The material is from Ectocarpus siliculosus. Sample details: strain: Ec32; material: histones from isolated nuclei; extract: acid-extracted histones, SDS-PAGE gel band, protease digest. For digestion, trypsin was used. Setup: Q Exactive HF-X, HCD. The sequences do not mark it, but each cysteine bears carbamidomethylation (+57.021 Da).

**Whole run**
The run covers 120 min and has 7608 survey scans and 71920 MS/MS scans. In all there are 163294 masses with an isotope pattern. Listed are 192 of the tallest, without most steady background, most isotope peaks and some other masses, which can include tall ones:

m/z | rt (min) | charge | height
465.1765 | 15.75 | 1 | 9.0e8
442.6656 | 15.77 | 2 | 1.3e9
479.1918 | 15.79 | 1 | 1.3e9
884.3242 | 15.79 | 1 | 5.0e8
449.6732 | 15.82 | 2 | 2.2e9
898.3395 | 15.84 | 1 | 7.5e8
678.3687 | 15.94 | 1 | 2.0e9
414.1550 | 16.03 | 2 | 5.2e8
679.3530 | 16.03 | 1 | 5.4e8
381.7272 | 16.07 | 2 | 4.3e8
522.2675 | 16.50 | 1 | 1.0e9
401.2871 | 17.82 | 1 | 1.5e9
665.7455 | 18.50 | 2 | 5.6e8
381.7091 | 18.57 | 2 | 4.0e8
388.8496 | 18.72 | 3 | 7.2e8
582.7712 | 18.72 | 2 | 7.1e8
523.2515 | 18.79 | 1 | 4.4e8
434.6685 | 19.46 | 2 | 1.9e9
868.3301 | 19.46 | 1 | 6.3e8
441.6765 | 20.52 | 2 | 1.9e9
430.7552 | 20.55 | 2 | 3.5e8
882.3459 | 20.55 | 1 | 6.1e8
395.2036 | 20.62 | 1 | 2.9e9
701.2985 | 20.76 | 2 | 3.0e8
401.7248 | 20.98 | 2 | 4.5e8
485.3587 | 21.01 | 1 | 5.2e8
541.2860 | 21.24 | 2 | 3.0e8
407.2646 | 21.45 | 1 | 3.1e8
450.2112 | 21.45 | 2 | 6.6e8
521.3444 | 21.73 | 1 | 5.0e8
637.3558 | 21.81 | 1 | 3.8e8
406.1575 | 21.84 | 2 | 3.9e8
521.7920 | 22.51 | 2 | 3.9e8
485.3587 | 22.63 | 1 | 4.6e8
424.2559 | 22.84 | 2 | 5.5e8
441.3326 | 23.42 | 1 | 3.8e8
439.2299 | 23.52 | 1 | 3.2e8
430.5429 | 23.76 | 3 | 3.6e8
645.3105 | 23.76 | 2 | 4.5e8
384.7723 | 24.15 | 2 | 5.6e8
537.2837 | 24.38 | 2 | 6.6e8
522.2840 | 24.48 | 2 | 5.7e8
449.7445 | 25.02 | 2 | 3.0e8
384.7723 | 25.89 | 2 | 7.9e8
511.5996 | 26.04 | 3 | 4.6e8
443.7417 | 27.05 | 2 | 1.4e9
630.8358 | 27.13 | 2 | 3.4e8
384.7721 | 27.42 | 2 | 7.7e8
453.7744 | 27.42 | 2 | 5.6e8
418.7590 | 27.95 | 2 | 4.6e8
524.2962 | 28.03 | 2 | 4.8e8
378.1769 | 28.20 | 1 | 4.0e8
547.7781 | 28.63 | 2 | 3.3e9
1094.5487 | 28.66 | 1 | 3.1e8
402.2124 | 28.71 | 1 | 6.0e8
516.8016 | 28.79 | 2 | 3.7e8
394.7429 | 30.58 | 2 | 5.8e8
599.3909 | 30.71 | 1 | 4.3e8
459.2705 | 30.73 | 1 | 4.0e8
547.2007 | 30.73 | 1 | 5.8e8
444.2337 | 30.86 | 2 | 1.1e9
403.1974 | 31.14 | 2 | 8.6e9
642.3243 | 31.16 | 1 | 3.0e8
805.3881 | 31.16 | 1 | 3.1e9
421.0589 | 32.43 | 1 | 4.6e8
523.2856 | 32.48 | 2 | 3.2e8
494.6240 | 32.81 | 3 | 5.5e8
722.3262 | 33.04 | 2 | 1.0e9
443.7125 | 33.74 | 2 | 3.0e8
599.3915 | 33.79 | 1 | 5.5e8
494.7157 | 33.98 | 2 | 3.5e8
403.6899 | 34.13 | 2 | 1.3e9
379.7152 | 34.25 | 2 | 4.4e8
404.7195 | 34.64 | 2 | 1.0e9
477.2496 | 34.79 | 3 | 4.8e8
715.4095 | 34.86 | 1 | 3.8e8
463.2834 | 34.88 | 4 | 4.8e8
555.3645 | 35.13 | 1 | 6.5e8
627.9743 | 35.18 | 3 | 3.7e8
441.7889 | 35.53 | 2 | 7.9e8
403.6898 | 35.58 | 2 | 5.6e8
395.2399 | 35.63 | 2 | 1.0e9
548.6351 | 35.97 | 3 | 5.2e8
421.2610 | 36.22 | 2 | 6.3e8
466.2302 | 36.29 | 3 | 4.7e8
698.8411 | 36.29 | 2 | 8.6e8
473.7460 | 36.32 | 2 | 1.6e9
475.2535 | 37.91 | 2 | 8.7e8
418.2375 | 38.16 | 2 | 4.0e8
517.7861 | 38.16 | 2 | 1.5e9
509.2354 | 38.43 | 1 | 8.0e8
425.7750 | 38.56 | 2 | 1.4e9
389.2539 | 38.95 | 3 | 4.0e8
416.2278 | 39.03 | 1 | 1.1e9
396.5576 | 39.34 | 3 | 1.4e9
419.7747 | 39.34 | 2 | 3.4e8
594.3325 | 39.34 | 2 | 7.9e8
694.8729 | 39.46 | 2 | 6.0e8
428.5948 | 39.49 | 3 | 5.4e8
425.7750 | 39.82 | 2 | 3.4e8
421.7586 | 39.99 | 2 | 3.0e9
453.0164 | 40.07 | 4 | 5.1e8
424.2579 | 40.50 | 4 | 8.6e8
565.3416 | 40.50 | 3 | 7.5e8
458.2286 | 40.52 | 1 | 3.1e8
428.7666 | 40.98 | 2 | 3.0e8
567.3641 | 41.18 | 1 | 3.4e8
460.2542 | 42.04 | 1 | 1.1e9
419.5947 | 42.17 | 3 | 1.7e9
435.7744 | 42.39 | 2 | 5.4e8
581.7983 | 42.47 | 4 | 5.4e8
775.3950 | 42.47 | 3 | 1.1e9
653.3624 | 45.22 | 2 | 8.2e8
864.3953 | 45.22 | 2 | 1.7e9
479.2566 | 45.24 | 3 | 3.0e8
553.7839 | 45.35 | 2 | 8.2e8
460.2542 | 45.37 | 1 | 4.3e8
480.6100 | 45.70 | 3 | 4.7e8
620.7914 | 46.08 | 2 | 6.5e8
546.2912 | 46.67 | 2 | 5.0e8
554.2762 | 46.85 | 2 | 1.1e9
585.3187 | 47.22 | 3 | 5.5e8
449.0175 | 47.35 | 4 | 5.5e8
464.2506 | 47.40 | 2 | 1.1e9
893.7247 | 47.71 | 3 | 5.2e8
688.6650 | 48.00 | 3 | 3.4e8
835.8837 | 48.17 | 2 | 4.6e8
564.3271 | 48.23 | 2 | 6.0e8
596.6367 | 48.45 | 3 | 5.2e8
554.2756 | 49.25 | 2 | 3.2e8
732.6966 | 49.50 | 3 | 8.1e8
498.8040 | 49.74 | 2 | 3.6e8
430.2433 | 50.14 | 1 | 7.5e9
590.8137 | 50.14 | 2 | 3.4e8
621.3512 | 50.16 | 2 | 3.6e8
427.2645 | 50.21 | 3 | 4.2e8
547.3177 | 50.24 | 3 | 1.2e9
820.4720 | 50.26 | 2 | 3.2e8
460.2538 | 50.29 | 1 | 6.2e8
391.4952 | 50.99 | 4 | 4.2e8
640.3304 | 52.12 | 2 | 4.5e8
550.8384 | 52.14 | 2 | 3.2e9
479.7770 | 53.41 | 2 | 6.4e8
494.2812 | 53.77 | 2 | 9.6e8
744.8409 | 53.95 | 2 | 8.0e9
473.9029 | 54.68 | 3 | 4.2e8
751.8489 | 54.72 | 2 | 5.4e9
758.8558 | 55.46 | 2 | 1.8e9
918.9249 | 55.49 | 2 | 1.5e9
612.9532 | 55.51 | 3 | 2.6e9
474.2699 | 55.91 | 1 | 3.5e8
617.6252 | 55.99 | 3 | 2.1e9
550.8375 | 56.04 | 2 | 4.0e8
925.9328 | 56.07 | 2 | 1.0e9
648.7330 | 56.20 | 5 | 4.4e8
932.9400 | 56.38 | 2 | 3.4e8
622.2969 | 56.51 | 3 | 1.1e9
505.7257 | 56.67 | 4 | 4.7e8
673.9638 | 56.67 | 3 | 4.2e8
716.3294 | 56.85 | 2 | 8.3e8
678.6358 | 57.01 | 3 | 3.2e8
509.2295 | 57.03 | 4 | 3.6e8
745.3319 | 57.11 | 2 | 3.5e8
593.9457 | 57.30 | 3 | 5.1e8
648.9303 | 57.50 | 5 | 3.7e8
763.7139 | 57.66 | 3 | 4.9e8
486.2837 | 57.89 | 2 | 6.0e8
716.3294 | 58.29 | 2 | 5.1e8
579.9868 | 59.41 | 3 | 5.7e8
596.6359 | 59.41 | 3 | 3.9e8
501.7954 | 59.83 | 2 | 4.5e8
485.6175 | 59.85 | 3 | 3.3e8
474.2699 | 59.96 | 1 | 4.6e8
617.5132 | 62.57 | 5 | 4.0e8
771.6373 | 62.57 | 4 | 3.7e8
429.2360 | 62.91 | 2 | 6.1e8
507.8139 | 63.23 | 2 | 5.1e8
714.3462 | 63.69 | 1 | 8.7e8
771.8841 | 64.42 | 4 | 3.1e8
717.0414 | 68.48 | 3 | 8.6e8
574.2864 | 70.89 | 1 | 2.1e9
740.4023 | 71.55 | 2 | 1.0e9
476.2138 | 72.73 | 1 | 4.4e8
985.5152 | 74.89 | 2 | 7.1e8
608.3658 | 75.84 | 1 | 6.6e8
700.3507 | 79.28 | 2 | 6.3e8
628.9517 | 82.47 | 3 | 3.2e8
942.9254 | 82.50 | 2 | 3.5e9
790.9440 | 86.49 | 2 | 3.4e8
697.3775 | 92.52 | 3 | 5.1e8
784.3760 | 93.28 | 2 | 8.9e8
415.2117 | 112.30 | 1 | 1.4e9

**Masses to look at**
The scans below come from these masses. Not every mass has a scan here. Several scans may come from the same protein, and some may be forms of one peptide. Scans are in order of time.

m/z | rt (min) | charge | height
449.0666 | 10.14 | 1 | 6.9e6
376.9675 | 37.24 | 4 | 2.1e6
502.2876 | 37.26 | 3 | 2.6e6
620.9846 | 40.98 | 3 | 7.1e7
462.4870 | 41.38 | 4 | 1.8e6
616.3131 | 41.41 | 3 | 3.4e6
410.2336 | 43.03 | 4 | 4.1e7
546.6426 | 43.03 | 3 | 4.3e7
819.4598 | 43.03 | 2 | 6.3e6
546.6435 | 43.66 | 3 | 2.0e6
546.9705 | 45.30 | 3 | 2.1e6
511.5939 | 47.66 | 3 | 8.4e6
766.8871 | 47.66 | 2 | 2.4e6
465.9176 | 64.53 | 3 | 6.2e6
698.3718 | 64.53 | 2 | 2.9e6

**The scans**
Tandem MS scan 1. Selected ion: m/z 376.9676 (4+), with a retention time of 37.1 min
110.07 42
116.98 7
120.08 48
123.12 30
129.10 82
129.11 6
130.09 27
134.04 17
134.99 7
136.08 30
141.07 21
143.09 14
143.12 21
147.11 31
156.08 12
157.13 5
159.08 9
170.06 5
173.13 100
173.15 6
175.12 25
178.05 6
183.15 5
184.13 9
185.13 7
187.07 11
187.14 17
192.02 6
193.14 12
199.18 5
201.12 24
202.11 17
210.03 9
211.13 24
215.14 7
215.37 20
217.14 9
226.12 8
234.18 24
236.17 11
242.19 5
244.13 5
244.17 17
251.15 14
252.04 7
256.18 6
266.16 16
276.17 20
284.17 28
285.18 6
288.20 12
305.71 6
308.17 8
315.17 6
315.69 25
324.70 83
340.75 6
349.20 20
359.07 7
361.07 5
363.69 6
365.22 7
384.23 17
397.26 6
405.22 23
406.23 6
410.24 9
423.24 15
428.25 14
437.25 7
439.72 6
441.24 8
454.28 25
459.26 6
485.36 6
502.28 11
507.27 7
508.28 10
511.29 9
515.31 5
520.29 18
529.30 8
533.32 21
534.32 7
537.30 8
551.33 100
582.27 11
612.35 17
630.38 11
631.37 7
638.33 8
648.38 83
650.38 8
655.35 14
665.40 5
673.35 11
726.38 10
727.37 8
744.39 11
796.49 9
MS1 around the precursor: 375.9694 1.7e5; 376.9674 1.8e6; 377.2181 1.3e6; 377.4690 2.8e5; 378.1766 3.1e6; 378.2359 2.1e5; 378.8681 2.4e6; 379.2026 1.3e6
Putative peptide: ADKLTQSLPPGLHK [0.99]
Protein: 60S ribosomal protein L38 (Esi_0164_0030, D7FM71)
Ions assigned:
H immonium	110.07
y1-H2O	129.10
y1-NH3	130.09
y1	147.11
a2	159.08
b2	187.07
y2-H2O	266.16
y5++	276.17
y2	284.17
internal GLH	308.17
b3	315.17
y6++	324.70
b7-H2O++	363.69
internal LPPG	365.22
y3	397.26
internal PGLH	405.22
b4-H2O	410.24
b4	428.25
y4-NH3	437.25
y4	454.28
internal PPGLH	502.28
b5-H2O	511.29
b5	529.30
y5	551.33
y6	648.38
b7-H2O	726.38
b7-NH3	727.37
b7	744.39

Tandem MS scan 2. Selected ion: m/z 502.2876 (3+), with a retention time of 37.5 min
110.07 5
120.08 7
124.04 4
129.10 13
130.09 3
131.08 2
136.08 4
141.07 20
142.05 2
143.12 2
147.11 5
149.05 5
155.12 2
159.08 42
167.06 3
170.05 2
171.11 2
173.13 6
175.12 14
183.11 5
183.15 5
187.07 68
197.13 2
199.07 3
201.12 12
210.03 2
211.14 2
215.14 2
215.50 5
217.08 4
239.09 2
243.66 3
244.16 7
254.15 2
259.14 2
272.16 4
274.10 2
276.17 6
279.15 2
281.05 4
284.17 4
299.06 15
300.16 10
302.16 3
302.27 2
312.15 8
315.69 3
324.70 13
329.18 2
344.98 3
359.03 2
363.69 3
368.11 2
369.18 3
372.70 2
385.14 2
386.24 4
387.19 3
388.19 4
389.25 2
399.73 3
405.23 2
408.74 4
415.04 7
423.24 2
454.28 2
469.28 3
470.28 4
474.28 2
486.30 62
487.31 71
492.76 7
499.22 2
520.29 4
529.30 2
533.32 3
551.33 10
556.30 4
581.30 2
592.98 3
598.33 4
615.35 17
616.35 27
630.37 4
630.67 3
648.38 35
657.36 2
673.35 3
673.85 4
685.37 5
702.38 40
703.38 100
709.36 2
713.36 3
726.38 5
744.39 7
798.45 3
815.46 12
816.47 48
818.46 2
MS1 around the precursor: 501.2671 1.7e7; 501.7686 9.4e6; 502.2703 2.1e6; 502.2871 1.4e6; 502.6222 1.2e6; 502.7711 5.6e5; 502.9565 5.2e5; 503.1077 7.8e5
The same neutral mass as scan 1, at another charge and at about the same time. Recurring here: that scan's b7, y1, y2, y4, y5, y5++, y6 and y6++.
Putative peptide: ADKLTQSLPPGLHK [0.90]; else ADLKTQSLPPGLHK [0.10]
Protein: 60S ribosomal protein L38 (Esi_0164_0030, D7FM71)
Ions assigned (top candidate):
H immonium	110.07
y1-H2O	129.10
y1-NH3	130.09
y1	147.11
a2	159.08
b2	187.07
y5++	276.17
y2	284.17
y6++	324.70
b6++	329.18
b7-H2O++	363.69
b7++	372.70
internal PGLH	405.23
y4	454.28
b5	529.30
y5	551.33
y6	648.38
b6	657.36
b7-H2O	726.38
b7	744.39

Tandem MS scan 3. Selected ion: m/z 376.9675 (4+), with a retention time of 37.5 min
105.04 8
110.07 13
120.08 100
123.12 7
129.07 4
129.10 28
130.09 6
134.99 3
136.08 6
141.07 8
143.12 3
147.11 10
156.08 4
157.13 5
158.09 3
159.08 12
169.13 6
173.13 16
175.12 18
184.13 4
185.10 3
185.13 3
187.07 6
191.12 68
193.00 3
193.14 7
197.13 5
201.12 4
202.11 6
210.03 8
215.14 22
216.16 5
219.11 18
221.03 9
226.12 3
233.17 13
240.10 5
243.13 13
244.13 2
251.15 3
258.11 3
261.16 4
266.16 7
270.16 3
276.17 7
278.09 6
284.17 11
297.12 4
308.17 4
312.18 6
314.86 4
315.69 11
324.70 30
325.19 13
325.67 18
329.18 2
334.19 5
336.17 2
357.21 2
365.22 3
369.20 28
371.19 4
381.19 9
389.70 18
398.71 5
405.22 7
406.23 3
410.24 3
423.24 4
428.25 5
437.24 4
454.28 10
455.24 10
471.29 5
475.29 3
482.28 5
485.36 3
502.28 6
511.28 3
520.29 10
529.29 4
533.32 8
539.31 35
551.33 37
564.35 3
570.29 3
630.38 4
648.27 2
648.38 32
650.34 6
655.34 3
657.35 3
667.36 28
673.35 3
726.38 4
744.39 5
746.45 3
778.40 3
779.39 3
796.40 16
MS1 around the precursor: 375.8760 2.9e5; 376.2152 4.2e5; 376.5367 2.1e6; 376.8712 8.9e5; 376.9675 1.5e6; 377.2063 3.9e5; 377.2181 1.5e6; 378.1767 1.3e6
The same neutral mass as scan 2, in a different charge state and at about the same time. The peaks in common include scan 2's b7, y1, y2, y4, y5, y5++, y6 and y6++.
Putative peptide: ADKLTQSLPPGLHK [0.99]
Protein: 60S ribosomal protein L38 (Esi_0164_0030, D7FM71)
Ions assigned:
H immonium	110.07
y1-H2O	129.10
y1-NH3	130.09
y1	147.11
a2	159.08
b2	187.07
y2-H2O	266.16
y5++	276.17
y2	284.17
internal GLH	308.17
y6++	324.70
b6++	329.18
internal DKL	357.21
internal LPPG	365.22
internal PGLH	405.22
b4-H2O	410.24
b4	428.25
y4	454.28
internal KLTQ	471.29
internal PPGLH	502.28
b5-H2O	511.28
b5	529.29
y10++	539.31
y5	551.33
y6	648.38
b6	657.35
b7-H2O	726.38
b7	744.39
Looks chimeric with: AFLEQGLGHR/3 at m/z 376.54, with y1 175.12, b2 219.11, y2 312.18, y3 369.20, y4 482.28, y6 667.36, y7 796.40

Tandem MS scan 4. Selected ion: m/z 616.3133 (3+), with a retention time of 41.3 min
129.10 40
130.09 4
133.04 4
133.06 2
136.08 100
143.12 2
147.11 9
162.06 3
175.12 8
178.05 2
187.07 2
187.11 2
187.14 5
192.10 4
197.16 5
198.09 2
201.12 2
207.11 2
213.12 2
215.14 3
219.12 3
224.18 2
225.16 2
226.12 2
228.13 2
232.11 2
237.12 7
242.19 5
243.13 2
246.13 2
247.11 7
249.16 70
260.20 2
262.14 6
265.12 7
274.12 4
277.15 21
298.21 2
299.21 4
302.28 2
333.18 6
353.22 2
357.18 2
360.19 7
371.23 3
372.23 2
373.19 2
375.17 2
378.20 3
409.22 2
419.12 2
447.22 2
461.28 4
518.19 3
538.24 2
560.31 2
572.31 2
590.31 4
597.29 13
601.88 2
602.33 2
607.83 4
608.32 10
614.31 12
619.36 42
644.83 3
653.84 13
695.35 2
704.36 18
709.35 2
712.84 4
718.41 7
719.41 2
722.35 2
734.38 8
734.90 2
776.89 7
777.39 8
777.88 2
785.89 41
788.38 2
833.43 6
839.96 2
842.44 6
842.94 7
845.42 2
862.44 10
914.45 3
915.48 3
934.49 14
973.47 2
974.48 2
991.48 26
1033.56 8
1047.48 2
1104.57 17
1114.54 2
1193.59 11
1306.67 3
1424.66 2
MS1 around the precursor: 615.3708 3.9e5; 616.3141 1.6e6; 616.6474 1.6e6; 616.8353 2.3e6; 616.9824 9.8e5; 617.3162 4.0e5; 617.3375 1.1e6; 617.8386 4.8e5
Putative peptide: YLYTLCVTDKEKADK [0.99]
Protein: 60S ribosomal protein L38 (Esi_0164_0030, D7FM71)
Ions assigned:
y1-H2O	129.10
y1-NH3	130.09
C(cam) immonium	133.04
Y immonium	136.08
y1	147.11
internal AD	187.07
internal TL-CO	187.14
internal VT	201.12
internal TL	215.14
internal YT-CO	237.12
internal LC-CO	246.13
internal YT-H2O	247.11
a2	249.16
y2	262.14
internal YT	265.12
internal LC	274.12
b2	277.15
y3	333.18
internal LYT-H2O	360.19
internal LCV	373.19
internal TLC	375.17
internal LYT	378.20
y4	461.28
internal YTLC	538.24
y5-H2O	572.31
y5	590.31
y10++	597.29
y11-H2O++	644.83
y11++	653.84
y12-H2O++	695.35
y12++	704.36
y6	718.41
y13-H2O++	776.89
y13-H2O++ isotope	777.39
y13++	785.89
y7	833.43
y14++	842.44
y14++ isotope	842.94
y8	934.49
y9	1033.56
y10	1193.59
y11	1306.67
Looks chimeric with: KLEQDPLFSR/2 at m/z 616.84, with y1 175.12, b2 242.19, b3 371.23, y3 409.22, b5 614.31, y5 619.36, y6 734.38, y7 862.44, y8 991.48, y9 1104.57

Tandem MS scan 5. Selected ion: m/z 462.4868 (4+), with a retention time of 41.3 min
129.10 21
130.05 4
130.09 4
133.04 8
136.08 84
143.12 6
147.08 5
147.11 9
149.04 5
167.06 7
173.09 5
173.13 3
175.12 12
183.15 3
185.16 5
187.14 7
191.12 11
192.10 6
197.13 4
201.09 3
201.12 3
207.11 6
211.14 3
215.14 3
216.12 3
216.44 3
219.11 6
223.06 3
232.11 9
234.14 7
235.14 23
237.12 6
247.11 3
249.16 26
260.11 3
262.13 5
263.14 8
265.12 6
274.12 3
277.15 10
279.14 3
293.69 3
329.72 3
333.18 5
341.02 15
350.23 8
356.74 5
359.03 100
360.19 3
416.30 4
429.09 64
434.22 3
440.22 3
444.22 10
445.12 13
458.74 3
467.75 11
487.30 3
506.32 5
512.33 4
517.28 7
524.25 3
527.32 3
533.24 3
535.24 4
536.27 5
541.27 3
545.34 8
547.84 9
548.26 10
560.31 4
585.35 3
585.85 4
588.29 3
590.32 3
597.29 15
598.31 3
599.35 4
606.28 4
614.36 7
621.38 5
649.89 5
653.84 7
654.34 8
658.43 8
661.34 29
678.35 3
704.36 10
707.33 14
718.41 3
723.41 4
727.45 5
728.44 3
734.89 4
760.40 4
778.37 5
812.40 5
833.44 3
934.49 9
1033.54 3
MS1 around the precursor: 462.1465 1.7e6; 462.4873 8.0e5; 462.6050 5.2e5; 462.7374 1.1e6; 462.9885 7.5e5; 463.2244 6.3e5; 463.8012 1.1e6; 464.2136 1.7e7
The same neutral mass as scan 4, in a different charge state and at about the same time. The peaks in common include scan 4's y5, y6, y7, y8, y9, y10++, y11++ and y12++.
Putative peptide: YLYTLCVTDKEKADK [0.99]
Protein: 60S ribosomal protein L38 (Esi_0164_0030, D7FM71)
Ions assigned:
y1-H2O	129.10
y1-NH3	130.09
C(cam) immonium	133.04
Y immonium	136.08
y1	147.11
a2	249.16
b2	277.15
y3	333.18
b3	440.22
y8-H2O++	458.74
y8++	467.75
y9++	517.28
b4	541.27
y10-H2O++	588.29
y5	590.32
y10++	597.29
y11++	653.84
y11++ isotope	654.34
y12++	704.36
y6	718.41
y7	833.44
y8	934.49
y9	1033.54

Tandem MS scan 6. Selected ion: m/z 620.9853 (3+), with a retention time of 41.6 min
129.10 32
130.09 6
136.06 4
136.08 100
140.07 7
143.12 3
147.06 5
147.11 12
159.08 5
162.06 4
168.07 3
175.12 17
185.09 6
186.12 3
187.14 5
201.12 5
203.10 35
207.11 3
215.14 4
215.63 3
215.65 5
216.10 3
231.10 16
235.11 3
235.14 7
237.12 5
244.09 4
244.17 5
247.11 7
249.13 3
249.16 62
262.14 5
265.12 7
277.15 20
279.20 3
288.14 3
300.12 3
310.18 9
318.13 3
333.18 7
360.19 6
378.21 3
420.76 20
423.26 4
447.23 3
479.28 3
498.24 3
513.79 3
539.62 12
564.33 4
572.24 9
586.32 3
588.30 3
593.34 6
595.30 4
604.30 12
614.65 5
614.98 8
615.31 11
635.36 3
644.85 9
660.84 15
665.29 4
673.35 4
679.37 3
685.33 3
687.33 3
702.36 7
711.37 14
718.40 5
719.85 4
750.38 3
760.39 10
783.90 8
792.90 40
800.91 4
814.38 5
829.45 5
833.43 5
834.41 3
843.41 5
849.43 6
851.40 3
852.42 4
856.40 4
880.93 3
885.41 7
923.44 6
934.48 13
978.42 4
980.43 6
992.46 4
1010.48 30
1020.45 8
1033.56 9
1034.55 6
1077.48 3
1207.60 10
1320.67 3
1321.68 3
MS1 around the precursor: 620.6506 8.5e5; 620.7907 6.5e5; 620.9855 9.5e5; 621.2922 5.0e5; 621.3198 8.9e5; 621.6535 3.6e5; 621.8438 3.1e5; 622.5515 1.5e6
Against scan 5, the neutral mass is about 14.02 Da heavier. Recurring here: that scan's b2, y1 and y3. Shifted by that mass, divided by the ion's charge: that scan's y10++ to 604.30, y11++ to 660.84, y12++ to 711.37.
Putative peptide: YLYTLCVTDKEK[Methyl]ADK [0.85]; else YLYTLCVTDK[Methyl]EKADK [0.10]
Protein: 60S ribosomal protein L38 (Esi_0164_0030, D7FM71)
Ions assigned (top candidate):
y1-H2O	129.10
y1-NH3	130.09
Y immonium	136.08
y1	147.11
internal TL-CO	187.14
internal VT	201.12
internal TL	215.14
internal YT-CO	237.12
internal YT-H2O	247.11
a2	249.16
y2	262.14
internal YT	265.12
b2	277.15
y3	333.18
y5-H2O	586.32
y10-H2O++	595.30
y10++	604.30
p-H2O+++	614.98
p-NH3+++	615.31
y11++	660.84
y12-H2O++	702.36
y12++	711.37
y13-H2O++	783.90
y13++	792.90
b6	814.38
y7-H2O	829.45
y14++	849.43
y10	1207.60
y11	1320.67
y11 isotope	1321.68

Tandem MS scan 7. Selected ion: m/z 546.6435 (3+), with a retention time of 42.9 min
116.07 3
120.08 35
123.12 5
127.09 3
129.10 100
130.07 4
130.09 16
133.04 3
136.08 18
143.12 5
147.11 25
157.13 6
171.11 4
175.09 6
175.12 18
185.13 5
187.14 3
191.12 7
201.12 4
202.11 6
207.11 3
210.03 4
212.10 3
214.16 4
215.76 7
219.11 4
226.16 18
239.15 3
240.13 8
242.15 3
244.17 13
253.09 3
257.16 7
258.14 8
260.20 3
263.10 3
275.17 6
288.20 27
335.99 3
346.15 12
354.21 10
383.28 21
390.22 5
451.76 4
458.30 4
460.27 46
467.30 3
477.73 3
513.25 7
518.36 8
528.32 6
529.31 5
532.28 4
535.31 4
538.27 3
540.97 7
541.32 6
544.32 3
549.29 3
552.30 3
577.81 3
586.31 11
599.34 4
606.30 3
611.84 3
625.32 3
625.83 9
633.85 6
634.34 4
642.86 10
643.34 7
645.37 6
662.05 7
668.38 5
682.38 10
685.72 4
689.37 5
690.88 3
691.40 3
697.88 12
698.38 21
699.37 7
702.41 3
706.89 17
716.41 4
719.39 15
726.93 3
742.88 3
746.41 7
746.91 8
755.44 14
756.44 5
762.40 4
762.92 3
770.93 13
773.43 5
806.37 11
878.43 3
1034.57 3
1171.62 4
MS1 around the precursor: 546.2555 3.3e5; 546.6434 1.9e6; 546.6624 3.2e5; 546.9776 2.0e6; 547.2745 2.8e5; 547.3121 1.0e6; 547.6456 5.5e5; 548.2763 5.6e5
Putative peptide: PKQIHDIRDFLQK [0.99]
Protein: 60S ribosomal protein L38 (Esi_0164_0030, D7FM71)
Ions assigned:
F immonium	120.08
y1-H2O	129.10
y1-NH3	130.09
y1	147.11
b2	226.16
y2-H2O	257.16
y2-NH3	258.14
y2	275.17
b3	354.21
y7-NH3++	451.76
y7++	460.27
b4	467.30
p-NH3+++	540.97
b9++	552.30
y9-NH3++	577.81
y9++	586.31
b10++	625.83
y10-H2O++	633.85
y10-NH3++	634.34
y10++	642.86
b11++	682.38
y11-H2O++	697.88
y11-NH3++	698.38
y11++	706.89
b6	719.39
b12++	746.41
b12++ isotope	746.91
y12++	770.93
y8	1034.57
y9	1171.62

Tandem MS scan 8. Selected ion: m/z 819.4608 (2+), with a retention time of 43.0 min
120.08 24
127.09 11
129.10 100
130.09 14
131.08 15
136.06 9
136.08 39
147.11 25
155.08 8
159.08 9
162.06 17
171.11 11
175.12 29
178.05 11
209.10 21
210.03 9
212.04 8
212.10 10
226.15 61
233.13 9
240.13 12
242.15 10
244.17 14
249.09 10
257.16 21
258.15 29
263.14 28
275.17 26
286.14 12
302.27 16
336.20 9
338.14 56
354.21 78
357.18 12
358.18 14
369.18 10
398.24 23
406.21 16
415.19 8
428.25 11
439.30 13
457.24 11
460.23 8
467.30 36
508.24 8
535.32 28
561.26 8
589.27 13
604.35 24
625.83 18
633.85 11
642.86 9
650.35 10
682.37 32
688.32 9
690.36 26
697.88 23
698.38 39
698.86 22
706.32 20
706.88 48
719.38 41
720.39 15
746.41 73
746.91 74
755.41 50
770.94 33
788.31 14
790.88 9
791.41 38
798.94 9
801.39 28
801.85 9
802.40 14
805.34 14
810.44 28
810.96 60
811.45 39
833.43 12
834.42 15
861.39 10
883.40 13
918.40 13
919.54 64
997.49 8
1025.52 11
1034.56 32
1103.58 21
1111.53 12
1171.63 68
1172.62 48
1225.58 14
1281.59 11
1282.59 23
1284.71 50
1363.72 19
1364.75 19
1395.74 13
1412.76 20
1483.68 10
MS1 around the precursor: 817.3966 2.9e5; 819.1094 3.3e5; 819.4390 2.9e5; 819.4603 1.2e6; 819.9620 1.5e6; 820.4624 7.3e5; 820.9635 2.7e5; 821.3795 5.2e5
Same neutral mass as scan 7, at another charge and at about the same time. The peaks in common include scan 7's b12++, y1, y2, y8, y9, y10++, y11++ and y12++.
Putative peptide: PKQIHDIRDFLQK [0.99]
Protein: 60S ribosomal protein L38 (Esi_0164_0030, D7FM71)
Ions assigned:
F immonium	120.08
y1-H2O	129.10
y1-NH3	130.09
y1	147.11
b2	226.15
internal QI	242.15
y2-H2O	257.16
y2-NH3	258.15
y2	275.17
b3-H2O	336.20
b3	354.21
a4	439.30
b4	467.30
y4	535.32
b5	604.35
b10++	625.83
y10-H2O++	633.85
y10++	642.86
y5	650.35
b11++	682.37
y11-H2O++	697.88
y11-NH3++	698.38
y11++	706.88
b6	719.38
b12++	746.41
b12++ isotope	746.91
y12++	770.94
p-H2O++	810.44
y7	919.54
y8	1034.56
b9	1103.58
y9	1171.63
y10	1284.71
b11	1363.72
y11-NH3	1395.74
y11	1412.76

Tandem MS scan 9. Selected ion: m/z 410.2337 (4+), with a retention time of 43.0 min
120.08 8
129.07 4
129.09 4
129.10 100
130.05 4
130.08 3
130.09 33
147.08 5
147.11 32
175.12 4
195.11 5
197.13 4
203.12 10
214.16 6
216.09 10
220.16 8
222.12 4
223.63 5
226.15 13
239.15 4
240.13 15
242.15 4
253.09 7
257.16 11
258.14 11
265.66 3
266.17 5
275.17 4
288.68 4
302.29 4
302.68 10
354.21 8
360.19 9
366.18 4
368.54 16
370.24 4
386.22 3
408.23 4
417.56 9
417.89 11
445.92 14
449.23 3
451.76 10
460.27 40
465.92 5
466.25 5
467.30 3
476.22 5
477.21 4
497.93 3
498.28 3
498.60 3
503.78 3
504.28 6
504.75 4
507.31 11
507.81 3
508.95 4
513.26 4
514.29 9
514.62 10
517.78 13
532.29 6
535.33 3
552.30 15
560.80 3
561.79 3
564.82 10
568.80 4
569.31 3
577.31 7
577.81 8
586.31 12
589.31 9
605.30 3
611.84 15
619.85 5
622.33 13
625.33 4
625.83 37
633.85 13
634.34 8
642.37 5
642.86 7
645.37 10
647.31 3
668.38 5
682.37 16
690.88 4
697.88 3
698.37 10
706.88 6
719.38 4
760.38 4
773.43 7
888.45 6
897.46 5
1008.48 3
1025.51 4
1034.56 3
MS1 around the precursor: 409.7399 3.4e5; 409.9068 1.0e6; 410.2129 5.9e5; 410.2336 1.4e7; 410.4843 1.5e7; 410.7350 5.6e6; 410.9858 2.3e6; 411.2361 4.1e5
Same neutral mass as scan 8, in a different charge state and at about the same time. Shared peaks include scan 8's b10++, b11++, y1, y2, y4, y8, y10++ and y11++.
Putative peptide: PKQIHDIRDFLQK [0.99]
Protein: 60S ribosomal protein L38 (Esi_0164_0030, D7FM71)
Ions assigned:
F immonium	120.08
y1-H2O	129.10
y1-NH3	130.09
y1	147.11
internal QI-CO	214.16
b2	226.15
internal QI	242.15
internal HD	253.09
y2-H2O	257.16
y2-NH3	258.14
y2	275.17
b5++	302.68
b3	354.21
b6++	360.19
internal IHD	366.18
b9+++	368.54
y3-H2O	370.24
b10+++	417.56
b10+++ isotope	417.89
y7-NH3++	451.76
y7++	460.27
b4	467.30
b12+++	497.93
internal KQIH	507.31
y12+++	514.29
y12+++ isotope	514.62
y8++	517.78
internal IRDF	532.29
y4	535.33
b9++	552.30
y9-H2O++	577.31
y9-NH3++	577.81
y9++	586.31
b10++	625.83
y10-H2O++	633.85
y10-NH3++	634.34
y10++	642.86
b11++	682.37
y11-H2O++	697.88
y11-NH3++	698.37
y11++	706.88
b6	719.38
y8	1034.56

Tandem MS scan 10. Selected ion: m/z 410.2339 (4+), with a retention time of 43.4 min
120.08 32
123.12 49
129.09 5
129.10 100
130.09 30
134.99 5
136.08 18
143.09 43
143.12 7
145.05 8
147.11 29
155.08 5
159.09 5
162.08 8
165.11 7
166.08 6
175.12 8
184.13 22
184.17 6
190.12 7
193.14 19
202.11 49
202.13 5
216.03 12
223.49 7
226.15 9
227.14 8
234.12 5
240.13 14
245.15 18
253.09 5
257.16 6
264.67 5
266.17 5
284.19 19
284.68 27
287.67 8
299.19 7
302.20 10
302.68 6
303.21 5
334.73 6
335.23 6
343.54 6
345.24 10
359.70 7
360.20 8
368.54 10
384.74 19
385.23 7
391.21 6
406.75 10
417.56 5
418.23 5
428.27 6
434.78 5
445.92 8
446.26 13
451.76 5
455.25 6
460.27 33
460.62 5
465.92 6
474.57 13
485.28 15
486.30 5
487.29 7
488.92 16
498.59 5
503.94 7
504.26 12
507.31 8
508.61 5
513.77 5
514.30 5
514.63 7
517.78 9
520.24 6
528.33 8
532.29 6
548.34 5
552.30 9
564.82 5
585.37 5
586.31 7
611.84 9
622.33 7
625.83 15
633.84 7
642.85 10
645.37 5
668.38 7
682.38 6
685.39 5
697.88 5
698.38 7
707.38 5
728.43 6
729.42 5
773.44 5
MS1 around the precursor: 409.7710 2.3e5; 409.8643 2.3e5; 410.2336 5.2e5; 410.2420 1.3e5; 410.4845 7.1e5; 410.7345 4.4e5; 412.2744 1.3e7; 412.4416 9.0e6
The same neutral mass as scan 8, in a different charge state and at about the same time. Recurring here: scan 8's b2, b10++, b11++, y1 and y10++.
Putative peptide: PKQIHDIRDFLQK [0.99]
Protein: 60S ribosomal protein L38 (Esi_0164_0030, D7FM71)
Ions assigned:
F immonium	120.08
y1-H2O	129.10
y1-NH3	130.09
y1	147.11
b2	226.15
y2-H2O	257.16
b5++	302.68
b6++	360.20
b9+++	368.54
y9+++	391.21
b10+++	417.56
y7-NH3++	451.76
b11+++	455.25
y7++	460.27
internal KQIH	507.31
y12+++	514.30
y12+++ isotope	514.63
y8++	517.78
internal IRDF	532.29
b9++	552.30
y9++	586.31
b10++	625.83
y10-H2O++	633.84
y10++	642.85
b11++	682.38
y11-H2O++	697.88
y11-NH3++	698.38

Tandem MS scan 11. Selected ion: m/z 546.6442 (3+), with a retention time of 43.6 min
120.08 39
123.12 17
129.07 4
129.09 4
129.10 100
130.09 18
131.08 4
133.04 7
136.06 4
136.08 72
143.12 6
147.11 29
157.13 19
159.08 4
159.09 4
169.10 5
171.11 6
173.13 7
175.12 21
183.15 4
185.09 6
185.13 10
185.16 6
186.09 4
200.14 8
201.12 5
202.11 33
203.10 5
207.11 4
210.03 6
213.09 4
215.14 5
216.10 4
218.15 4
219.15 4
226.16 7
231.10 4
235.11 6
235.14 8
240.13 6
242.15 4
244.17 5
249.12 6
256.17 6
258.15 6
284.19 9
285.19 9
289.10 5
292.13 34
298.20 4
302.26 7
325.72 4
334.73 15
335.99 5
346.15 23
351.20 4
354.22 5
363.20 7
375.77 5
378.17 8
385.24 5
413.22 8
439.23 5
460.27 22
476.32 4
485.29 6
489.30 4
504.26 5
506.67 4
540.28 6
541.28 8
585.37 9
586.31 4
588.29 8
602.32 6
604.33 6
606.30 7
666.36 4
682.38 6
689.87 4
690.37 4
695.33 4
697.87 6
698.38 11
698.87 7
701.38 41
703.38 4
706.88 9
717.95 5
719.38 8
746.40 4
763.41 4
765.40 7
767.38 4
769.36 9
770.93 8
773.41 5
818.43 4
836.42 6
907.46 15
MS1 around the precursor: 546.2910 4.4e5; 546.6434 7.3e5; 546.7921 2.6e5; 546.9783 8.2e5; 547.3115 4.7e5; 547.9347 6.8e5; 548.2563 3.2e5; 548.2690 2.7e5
The same precursor as scan 7. The peaks in common include that scan's b6, b11++, b12++, y1, y7++, y9++, y11++ and y12++.
Putative peptide: PKQIHDIRDFLQK [0.95]
Protein: 60S ribosomal protein L38 (Esi_0164_0030, D7FM71)
Ions assigned:
F immonium	120.08
y1-H2O	129.10
y1-NH3	130.09
y1	147.11
b3-NH3++	169.10
b2	226.16
y2-NH3	258.15
b6-H2O++	351.20
b3	354.22
y7++	460.27
y9++	586.31
b11++	682.38
y11-H2O++	697.87
y11-NH3++	698.38
b6-H2O	701.38
y11++	706.88
b6	719.38
b12++	746.40
y12++	770.93

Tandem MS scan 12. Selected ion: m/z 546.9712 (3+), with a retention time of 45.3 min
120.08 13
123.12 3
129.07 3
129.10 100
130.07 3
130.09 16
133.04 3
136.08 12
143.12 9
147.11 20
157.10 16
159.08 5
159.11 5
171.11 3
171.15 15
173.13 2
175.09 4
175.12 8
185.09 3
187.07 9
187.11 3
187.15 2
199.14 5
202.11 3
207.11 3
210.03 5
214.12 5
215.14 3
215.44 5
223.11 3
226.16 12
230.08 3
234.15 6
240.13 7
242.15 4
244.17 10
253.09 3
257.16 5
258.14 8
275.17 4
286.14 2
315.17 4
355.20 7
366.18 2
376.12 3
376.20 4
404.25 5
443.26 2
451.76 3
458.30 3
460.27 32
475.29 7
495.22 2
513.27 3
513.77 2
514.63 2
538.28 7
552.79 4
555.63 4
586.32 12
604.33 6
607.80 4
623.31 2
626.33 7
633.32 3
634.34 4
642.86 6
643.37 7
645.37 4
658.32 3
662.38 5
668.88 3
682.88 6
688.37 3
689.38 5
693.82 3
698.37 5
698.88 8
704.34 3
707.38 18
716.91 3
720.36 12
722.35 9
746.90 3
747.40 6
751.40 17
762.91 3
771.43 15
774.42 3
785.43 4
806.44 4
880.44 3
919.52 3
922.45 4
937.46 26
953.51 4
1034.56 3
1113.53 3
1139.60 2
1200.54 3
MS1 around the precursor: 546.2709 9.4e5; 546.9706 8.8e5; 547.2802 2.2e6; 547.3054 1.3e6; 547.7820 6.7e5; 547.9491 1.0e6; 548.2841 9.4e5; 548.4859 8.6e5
Against scan 11, the neutral mass is about 0.98 Da heavier. The peaks in common include scan 11's b2, y1, y7++ and y9++. Moved by the same mass, divided by the ion's charge: scan 11's b3 to 355.20, b6 to 720.36, b11++ to 682.88, b12++ to 746.90, y11++ to 707.38.
Putative peptide: PKQ[Deamidated]IHDIRDFLQK [0.99]
Protein: 60S ribosomal protein L38 (Esi_0164_0030, D7FM71)
Ions assigned:
F immonium	120.08
y1-H2O	129.10
y1-NH3	130.09
y1	147.11
b2	226.16
y2-H2O	257.16
y2-NH3	258.14
y2	275.17
b3	355.20
internal IHD	366.18
y7-NH3++	451.76
y7++	460.27
internal Q[Deamidated]IHD	495.22
b9++	552.79
y9++	586.32
b10++	626.33
y5-NH3	633.32
y10-NH3++	634.34
y10++	642.86
y10++ isotope	643.37
b11++	682.88
y11-H2O++	698.37
y11-NH3++	698.88
y11++	707.38
b6	720.36
b12++	746.90
y12-NH3++	762.91
y12++	771.43
y8	1034.56

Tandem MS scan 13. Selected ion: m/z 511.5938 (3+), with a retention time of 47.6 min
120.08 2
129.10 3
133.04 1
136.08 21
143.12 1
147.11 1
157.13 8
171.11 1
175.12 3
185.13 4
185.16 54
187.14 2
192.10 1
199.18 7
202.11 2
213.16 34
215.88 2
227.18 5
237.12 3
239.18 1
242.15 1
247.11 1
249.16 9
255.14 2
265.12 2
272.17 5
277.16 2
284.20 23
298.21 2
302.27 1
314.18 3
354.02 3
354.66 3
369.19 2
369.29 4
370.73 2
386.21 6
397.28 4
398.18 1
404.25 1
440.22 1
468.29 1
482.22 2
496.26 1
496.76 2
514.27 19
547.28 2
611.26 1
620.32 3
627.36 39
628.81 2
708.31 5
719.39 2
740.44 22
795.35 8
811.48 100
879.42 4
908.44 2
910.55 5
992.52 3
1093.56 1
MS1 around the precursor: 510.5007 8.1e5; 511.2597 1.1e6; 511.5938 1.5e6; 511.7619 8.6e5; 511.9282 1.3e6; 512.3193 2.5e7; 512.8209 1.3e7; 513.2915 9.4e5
Against scan 4, the neutral mass is about 314.16 Da lighter. Recurring here: scan 4's b2 and y1. Moved by the same mass: scan 4's y6 to 404.25 (y3 here), y8 to 620.32 (y5 here), y9 to 719.39 (y6 here), y10 to 879.42 (y7 here), y11 to 992.52 (y8 here).
Putative peptide: YLYTLCVTDKEK [0.90]
Protein: 60S ribosomal protein L38 (Esi_0164_0030, D7FM71)
Ions assigned:
y1-H2O	129.10
C(cam) immonium	133.04
Y immonium	136.08
y1	147.11
a2	249.16
b2	277.16
y3	404.25
b3	440.22
y8++	496.76
y9++	547.28
y5	620.32
y10++	628.81
y6	719.39
y7	879.42
y8	992.52
y9	1093.56
Looks chimeric with: LVAIIQNPR/2 at m/z 512.32, with y1 175.12, b2 213.16, y2 272.17, b3 284.20, y3 386.21, b4 397.28, y4 514.27, y5 627.36, y6 740.44, y7 811.48, y8 910.55

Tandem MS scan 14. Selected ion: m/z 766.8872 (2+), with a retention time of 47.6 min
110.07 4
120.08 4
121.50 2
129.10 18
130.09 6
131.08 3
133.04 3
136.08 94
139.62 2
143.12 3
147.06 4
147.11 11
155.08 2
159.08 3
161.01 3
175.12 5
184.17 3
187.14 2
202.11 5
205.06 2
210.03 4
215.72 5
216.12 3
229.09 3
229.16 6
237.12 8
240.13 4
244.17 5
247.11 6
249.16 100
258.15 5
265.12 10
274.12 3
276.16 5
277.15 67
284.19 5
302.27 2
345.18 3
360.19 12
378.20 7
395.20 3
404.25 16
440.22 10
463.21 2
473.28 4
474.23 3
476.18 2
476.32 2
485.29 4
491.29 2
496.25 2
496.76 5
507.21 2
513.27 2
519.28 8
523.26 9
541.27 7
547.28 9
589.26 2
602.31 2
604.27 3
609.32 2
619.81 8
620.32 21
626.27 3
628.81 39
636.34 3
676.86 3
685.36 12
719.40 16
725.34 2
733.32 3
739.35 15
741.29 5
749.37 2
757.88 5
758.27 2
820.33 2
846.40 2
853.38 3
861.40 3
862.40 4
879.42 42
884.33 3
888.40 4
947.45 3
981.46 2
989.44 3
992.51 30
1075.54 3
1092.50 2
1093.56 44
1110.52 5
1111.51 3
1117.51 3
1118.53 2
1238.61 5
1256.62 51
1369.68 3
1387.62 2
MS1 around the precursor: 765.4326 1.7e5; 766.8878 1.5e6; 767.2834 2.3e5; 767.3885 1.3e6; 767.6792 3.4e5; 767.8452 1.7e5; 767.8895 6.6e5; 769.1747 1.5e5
The same neutral mass as scan 13, in a different charge state and at about the same time. Recurring here: scan 13's y5, y6, y7, y8, y8++, y9, y9++ and y10++.
Putative peptide: YLYTLCVTDKEK [0.99]
Protein: 60S ribosomal protein L38 (Esi_0164_0030, D7FM71)
Ions assigned:
y1-H2O	129.10
y1-NH3	130.09
C(cam) immonium	133.04
Y immonium	136.08
y1	147.11
internal YT-CO	237.12
internal YT-H2O	247.11
a2	249.16
y2-H2O	258.15
internal YT	265.12
internal LC	274.12
y2	276.16
b2	277.15
internal TDK	345.18
internal LYT-H2O	360.19
internal LYT	378.20
y3	404.25
b3	440.22
internal CVTD	476.18
internal LYTL	491.29
y8++	496.76
a4	513.27
y4	519.28
b4-H2O	523.26
b4	541.27
y9++	547.28
y5-H2O	602.31
y10-H2O++	619.81
y5	620.32
y10++	628.81
b5-H2O	636.34
y11++	685.36
y6	719.40
p-H2O++	757.88
y7-NH3	862.40
y7	879.42
y8	992.51
y9-H2O	1075.54
y9	1093.56
b9-H2O	1111.51
y10-H2O	1238.61
y10	1256.62

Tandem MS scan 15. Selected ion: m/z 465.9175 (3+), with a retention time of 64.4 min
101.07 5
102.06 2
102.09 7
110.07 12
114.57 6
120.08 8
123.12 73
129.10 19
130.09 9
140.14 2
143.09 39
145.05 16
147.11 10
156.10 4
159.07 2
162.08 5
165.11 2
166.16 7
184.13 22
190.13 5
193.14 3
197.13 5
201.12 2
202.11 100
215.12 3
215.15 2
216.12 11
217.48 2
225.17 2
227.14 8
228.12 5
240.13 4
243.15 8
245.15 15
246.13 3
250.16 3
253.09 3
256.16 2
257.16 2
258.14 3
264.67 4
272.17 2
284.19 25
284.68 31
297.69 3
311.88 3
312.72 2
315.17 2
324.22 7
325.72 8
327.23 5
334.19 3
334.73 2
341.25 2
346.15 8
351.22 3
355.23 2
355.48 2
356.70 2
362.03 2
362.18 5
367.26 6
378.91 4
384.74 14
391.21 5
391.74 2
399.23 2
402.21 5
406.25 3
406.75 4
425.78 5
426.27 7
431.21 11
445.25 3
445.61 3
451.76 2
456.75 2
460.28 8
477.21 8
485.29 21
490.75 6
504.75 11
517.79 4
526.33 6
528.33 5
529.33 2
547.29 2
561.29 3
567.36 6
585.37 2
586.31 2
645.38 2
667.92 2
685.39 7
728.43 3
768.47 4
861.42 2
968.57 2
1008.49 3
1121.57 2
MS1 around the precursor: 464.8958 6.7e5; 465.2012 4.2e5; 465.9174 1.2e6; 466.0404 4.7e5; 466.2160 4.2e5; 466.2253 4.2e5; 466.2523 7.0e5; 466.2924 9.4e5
Against scan 9, this peptide measures about 242.18 Da lighter. The peaks in common include scan 9's y1, y7++ and y8++. Shifted by that mass, divided by the ion's charge: that scan's b6 to 477.21 (b4 here), b9++ to 431.21 (b7++ here), b10++ to 504.75 (b8++ here), b11++ to 561.29 (b9++ here).
Putative peptide: [Gln->pyro-Glu]-QIHDIRDFLQK [0.90]
Protein: 60S ribosomal protein L38 (Esi_0164_0030, D7FM71)
Ions assigned:
Q immonium	101.07
H immonium	110.07
F immonium	120.08
y1-H2O	129.10
y1-NH3	130.09
y1	147.11
a2	197.13
y2-H2O	257.16
y2-NH3	258.14
a3	334.19
b3	362.18
y9+++	391.21
b7++	431.21
y7-NH3++	451.76
y7++	460.28
b4	477.21
b8++	504.75
y8++	517.79
b9++	561.29
b7	861.42
b8	1008.49
b9	1121.57

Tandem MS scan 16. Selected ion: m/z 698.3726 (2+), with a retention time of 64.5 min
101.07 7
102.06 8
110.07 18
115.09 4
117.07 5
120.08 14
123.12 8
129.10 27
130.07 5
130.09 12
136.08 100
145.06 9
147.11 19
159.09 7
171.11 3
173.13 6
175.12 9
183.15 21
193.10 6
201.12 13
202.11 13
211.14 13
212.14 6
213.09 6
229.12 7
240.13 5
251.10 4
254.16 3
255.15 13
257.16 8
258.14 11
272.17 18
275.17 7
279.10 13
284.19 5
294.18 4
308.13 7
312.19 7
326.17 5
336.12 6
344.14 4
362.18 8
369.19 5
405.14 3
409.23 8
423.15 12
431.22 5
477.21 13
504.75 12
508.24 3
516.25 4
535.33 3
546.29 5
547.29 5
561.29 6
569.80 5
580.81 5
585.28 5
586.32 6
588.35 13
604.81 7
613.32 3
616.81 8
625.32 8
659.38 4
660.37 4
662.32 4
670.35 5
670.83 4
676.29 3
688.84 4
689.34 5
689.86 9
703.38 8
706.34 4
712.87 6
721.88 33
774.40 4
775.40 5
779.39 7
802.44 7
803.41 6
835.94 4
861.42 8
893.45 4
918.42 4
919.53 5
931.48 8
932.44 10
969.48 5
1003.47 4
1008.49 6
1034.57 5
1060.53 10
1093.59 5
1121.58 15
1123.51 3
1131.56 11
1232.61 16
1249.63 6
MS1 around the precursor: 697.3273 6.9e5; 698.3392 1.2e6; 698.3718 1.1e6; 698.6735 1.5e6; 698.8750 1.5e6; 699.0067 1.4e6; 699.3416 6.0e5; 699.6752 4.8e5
Same neutral mass as scan 15, in a different charge state and at about the same time. Recurring here: scan 15's b4, b7, b7++, b8, b8++, b9, b9++ and y1.
Putative peptide: [Gln->pyro-Glu]-QIHDIRDFLQK [0.99]
Protein: 60S ribosomal protein L38 (Esi_0164_0030, D7FM71)
Ions assigned:
Q immonium	101.07
H immonium	110.07
F immonium	120.08
y1-H2O	129.10
y1-NH3	130.09
y1	147.11
y2-H2O	257.16
y2-NH3	258.14
y2	275.17
b3	362.18
b7++	431.22
b4	477.21
b8++	504.75
y4	535.33
b9++	561.29
y9++	586.32
b10-NH3++	616.81
b10++	625.32
p-NH3++	689.86
b7	861.42
y7	919.53
b8	1008.49
y8	1034.57
b9	1121.58
b10-NH3	1232.61
b10	1249.63
Looks chimeric with: SGYDLDPLTAEEVDARVDK/3 at m/z 698.34, with b2 145.06, b3 308.13, b4 423.15, y5 588.35, y6 703.38, y7 802.44, y8 931.48, y9 1060.53, y10 1131.56

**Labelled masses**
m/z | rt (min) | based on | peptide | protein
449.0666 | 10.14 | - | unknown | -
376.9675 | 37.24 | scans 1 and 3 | ADKLTQSLPPGLHK | 60S ribosomal protein L38 (D7FM71)
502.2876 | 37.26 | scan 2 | ADKLTQSLPPGLHK | 60S ribosomal protein L38 (D7FM71)
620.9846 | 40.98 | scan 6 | YLYTLCVTDKEK[Methyl]ADK (site uncertain) | 60S ribosomal protein L38 (D7FM71)
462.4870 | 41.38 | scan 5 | YLYTLCVTDKEKADK | 60S ribosomal protein L38 (D7FM71)
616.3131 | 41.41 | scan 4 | YLYTLCVTDKEKADK | 60S ribosomal protein L38 (D7FM71)
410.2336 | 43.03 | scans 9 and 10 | PKQIHDIRDFLQK | 60S ribosomal protein L38 (D7FM71)
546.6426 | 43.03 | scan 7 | PKQIHDIRDFLQK | 60S ribosomal protein L38 (D7FM71)
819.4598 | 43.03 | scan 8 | PKQIHDIRDFLQK | 60S ribosomal protein L38 (D7FM71)
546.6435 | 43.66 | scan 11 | PKQIHDIRDFLQK | 60S ribosomal protein L38 (D7FM71)
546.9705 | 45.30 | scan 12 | PKQ[Deamidated]IHDIRDFLQK | 60S ribosomal protein L38 (D7FM71)
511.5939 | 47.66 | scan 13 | YLYTLCVTDKEK | 60S ribosomal protein L38 (D7FM71)
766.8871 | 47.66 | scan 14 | YLYTLCVTDKEK | 60S ribosomal protein L38 (D7FM71)
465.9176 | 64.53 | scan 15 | [Gln->pyro-Glu]-QIHDIRDFLQK | 60S ribosomal protein L38 (D7FM71)
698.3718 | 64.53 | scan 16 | [Gln->pyro-Glu]-QIHDIRDFLQK | 60S ribosomal protein L38 (D7FM71)

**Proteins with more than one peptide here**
- Scans 1, 2, 3, 4, 5, 6, 7, 8, 9, 10, 11, 12, 13, 14, 15 and 16: 5 peptides of 60S ribosomal protein L38 (Esi_0164_0030, D7FM71). These scans cover residues 2-14 and 43-68 of its 72 residues.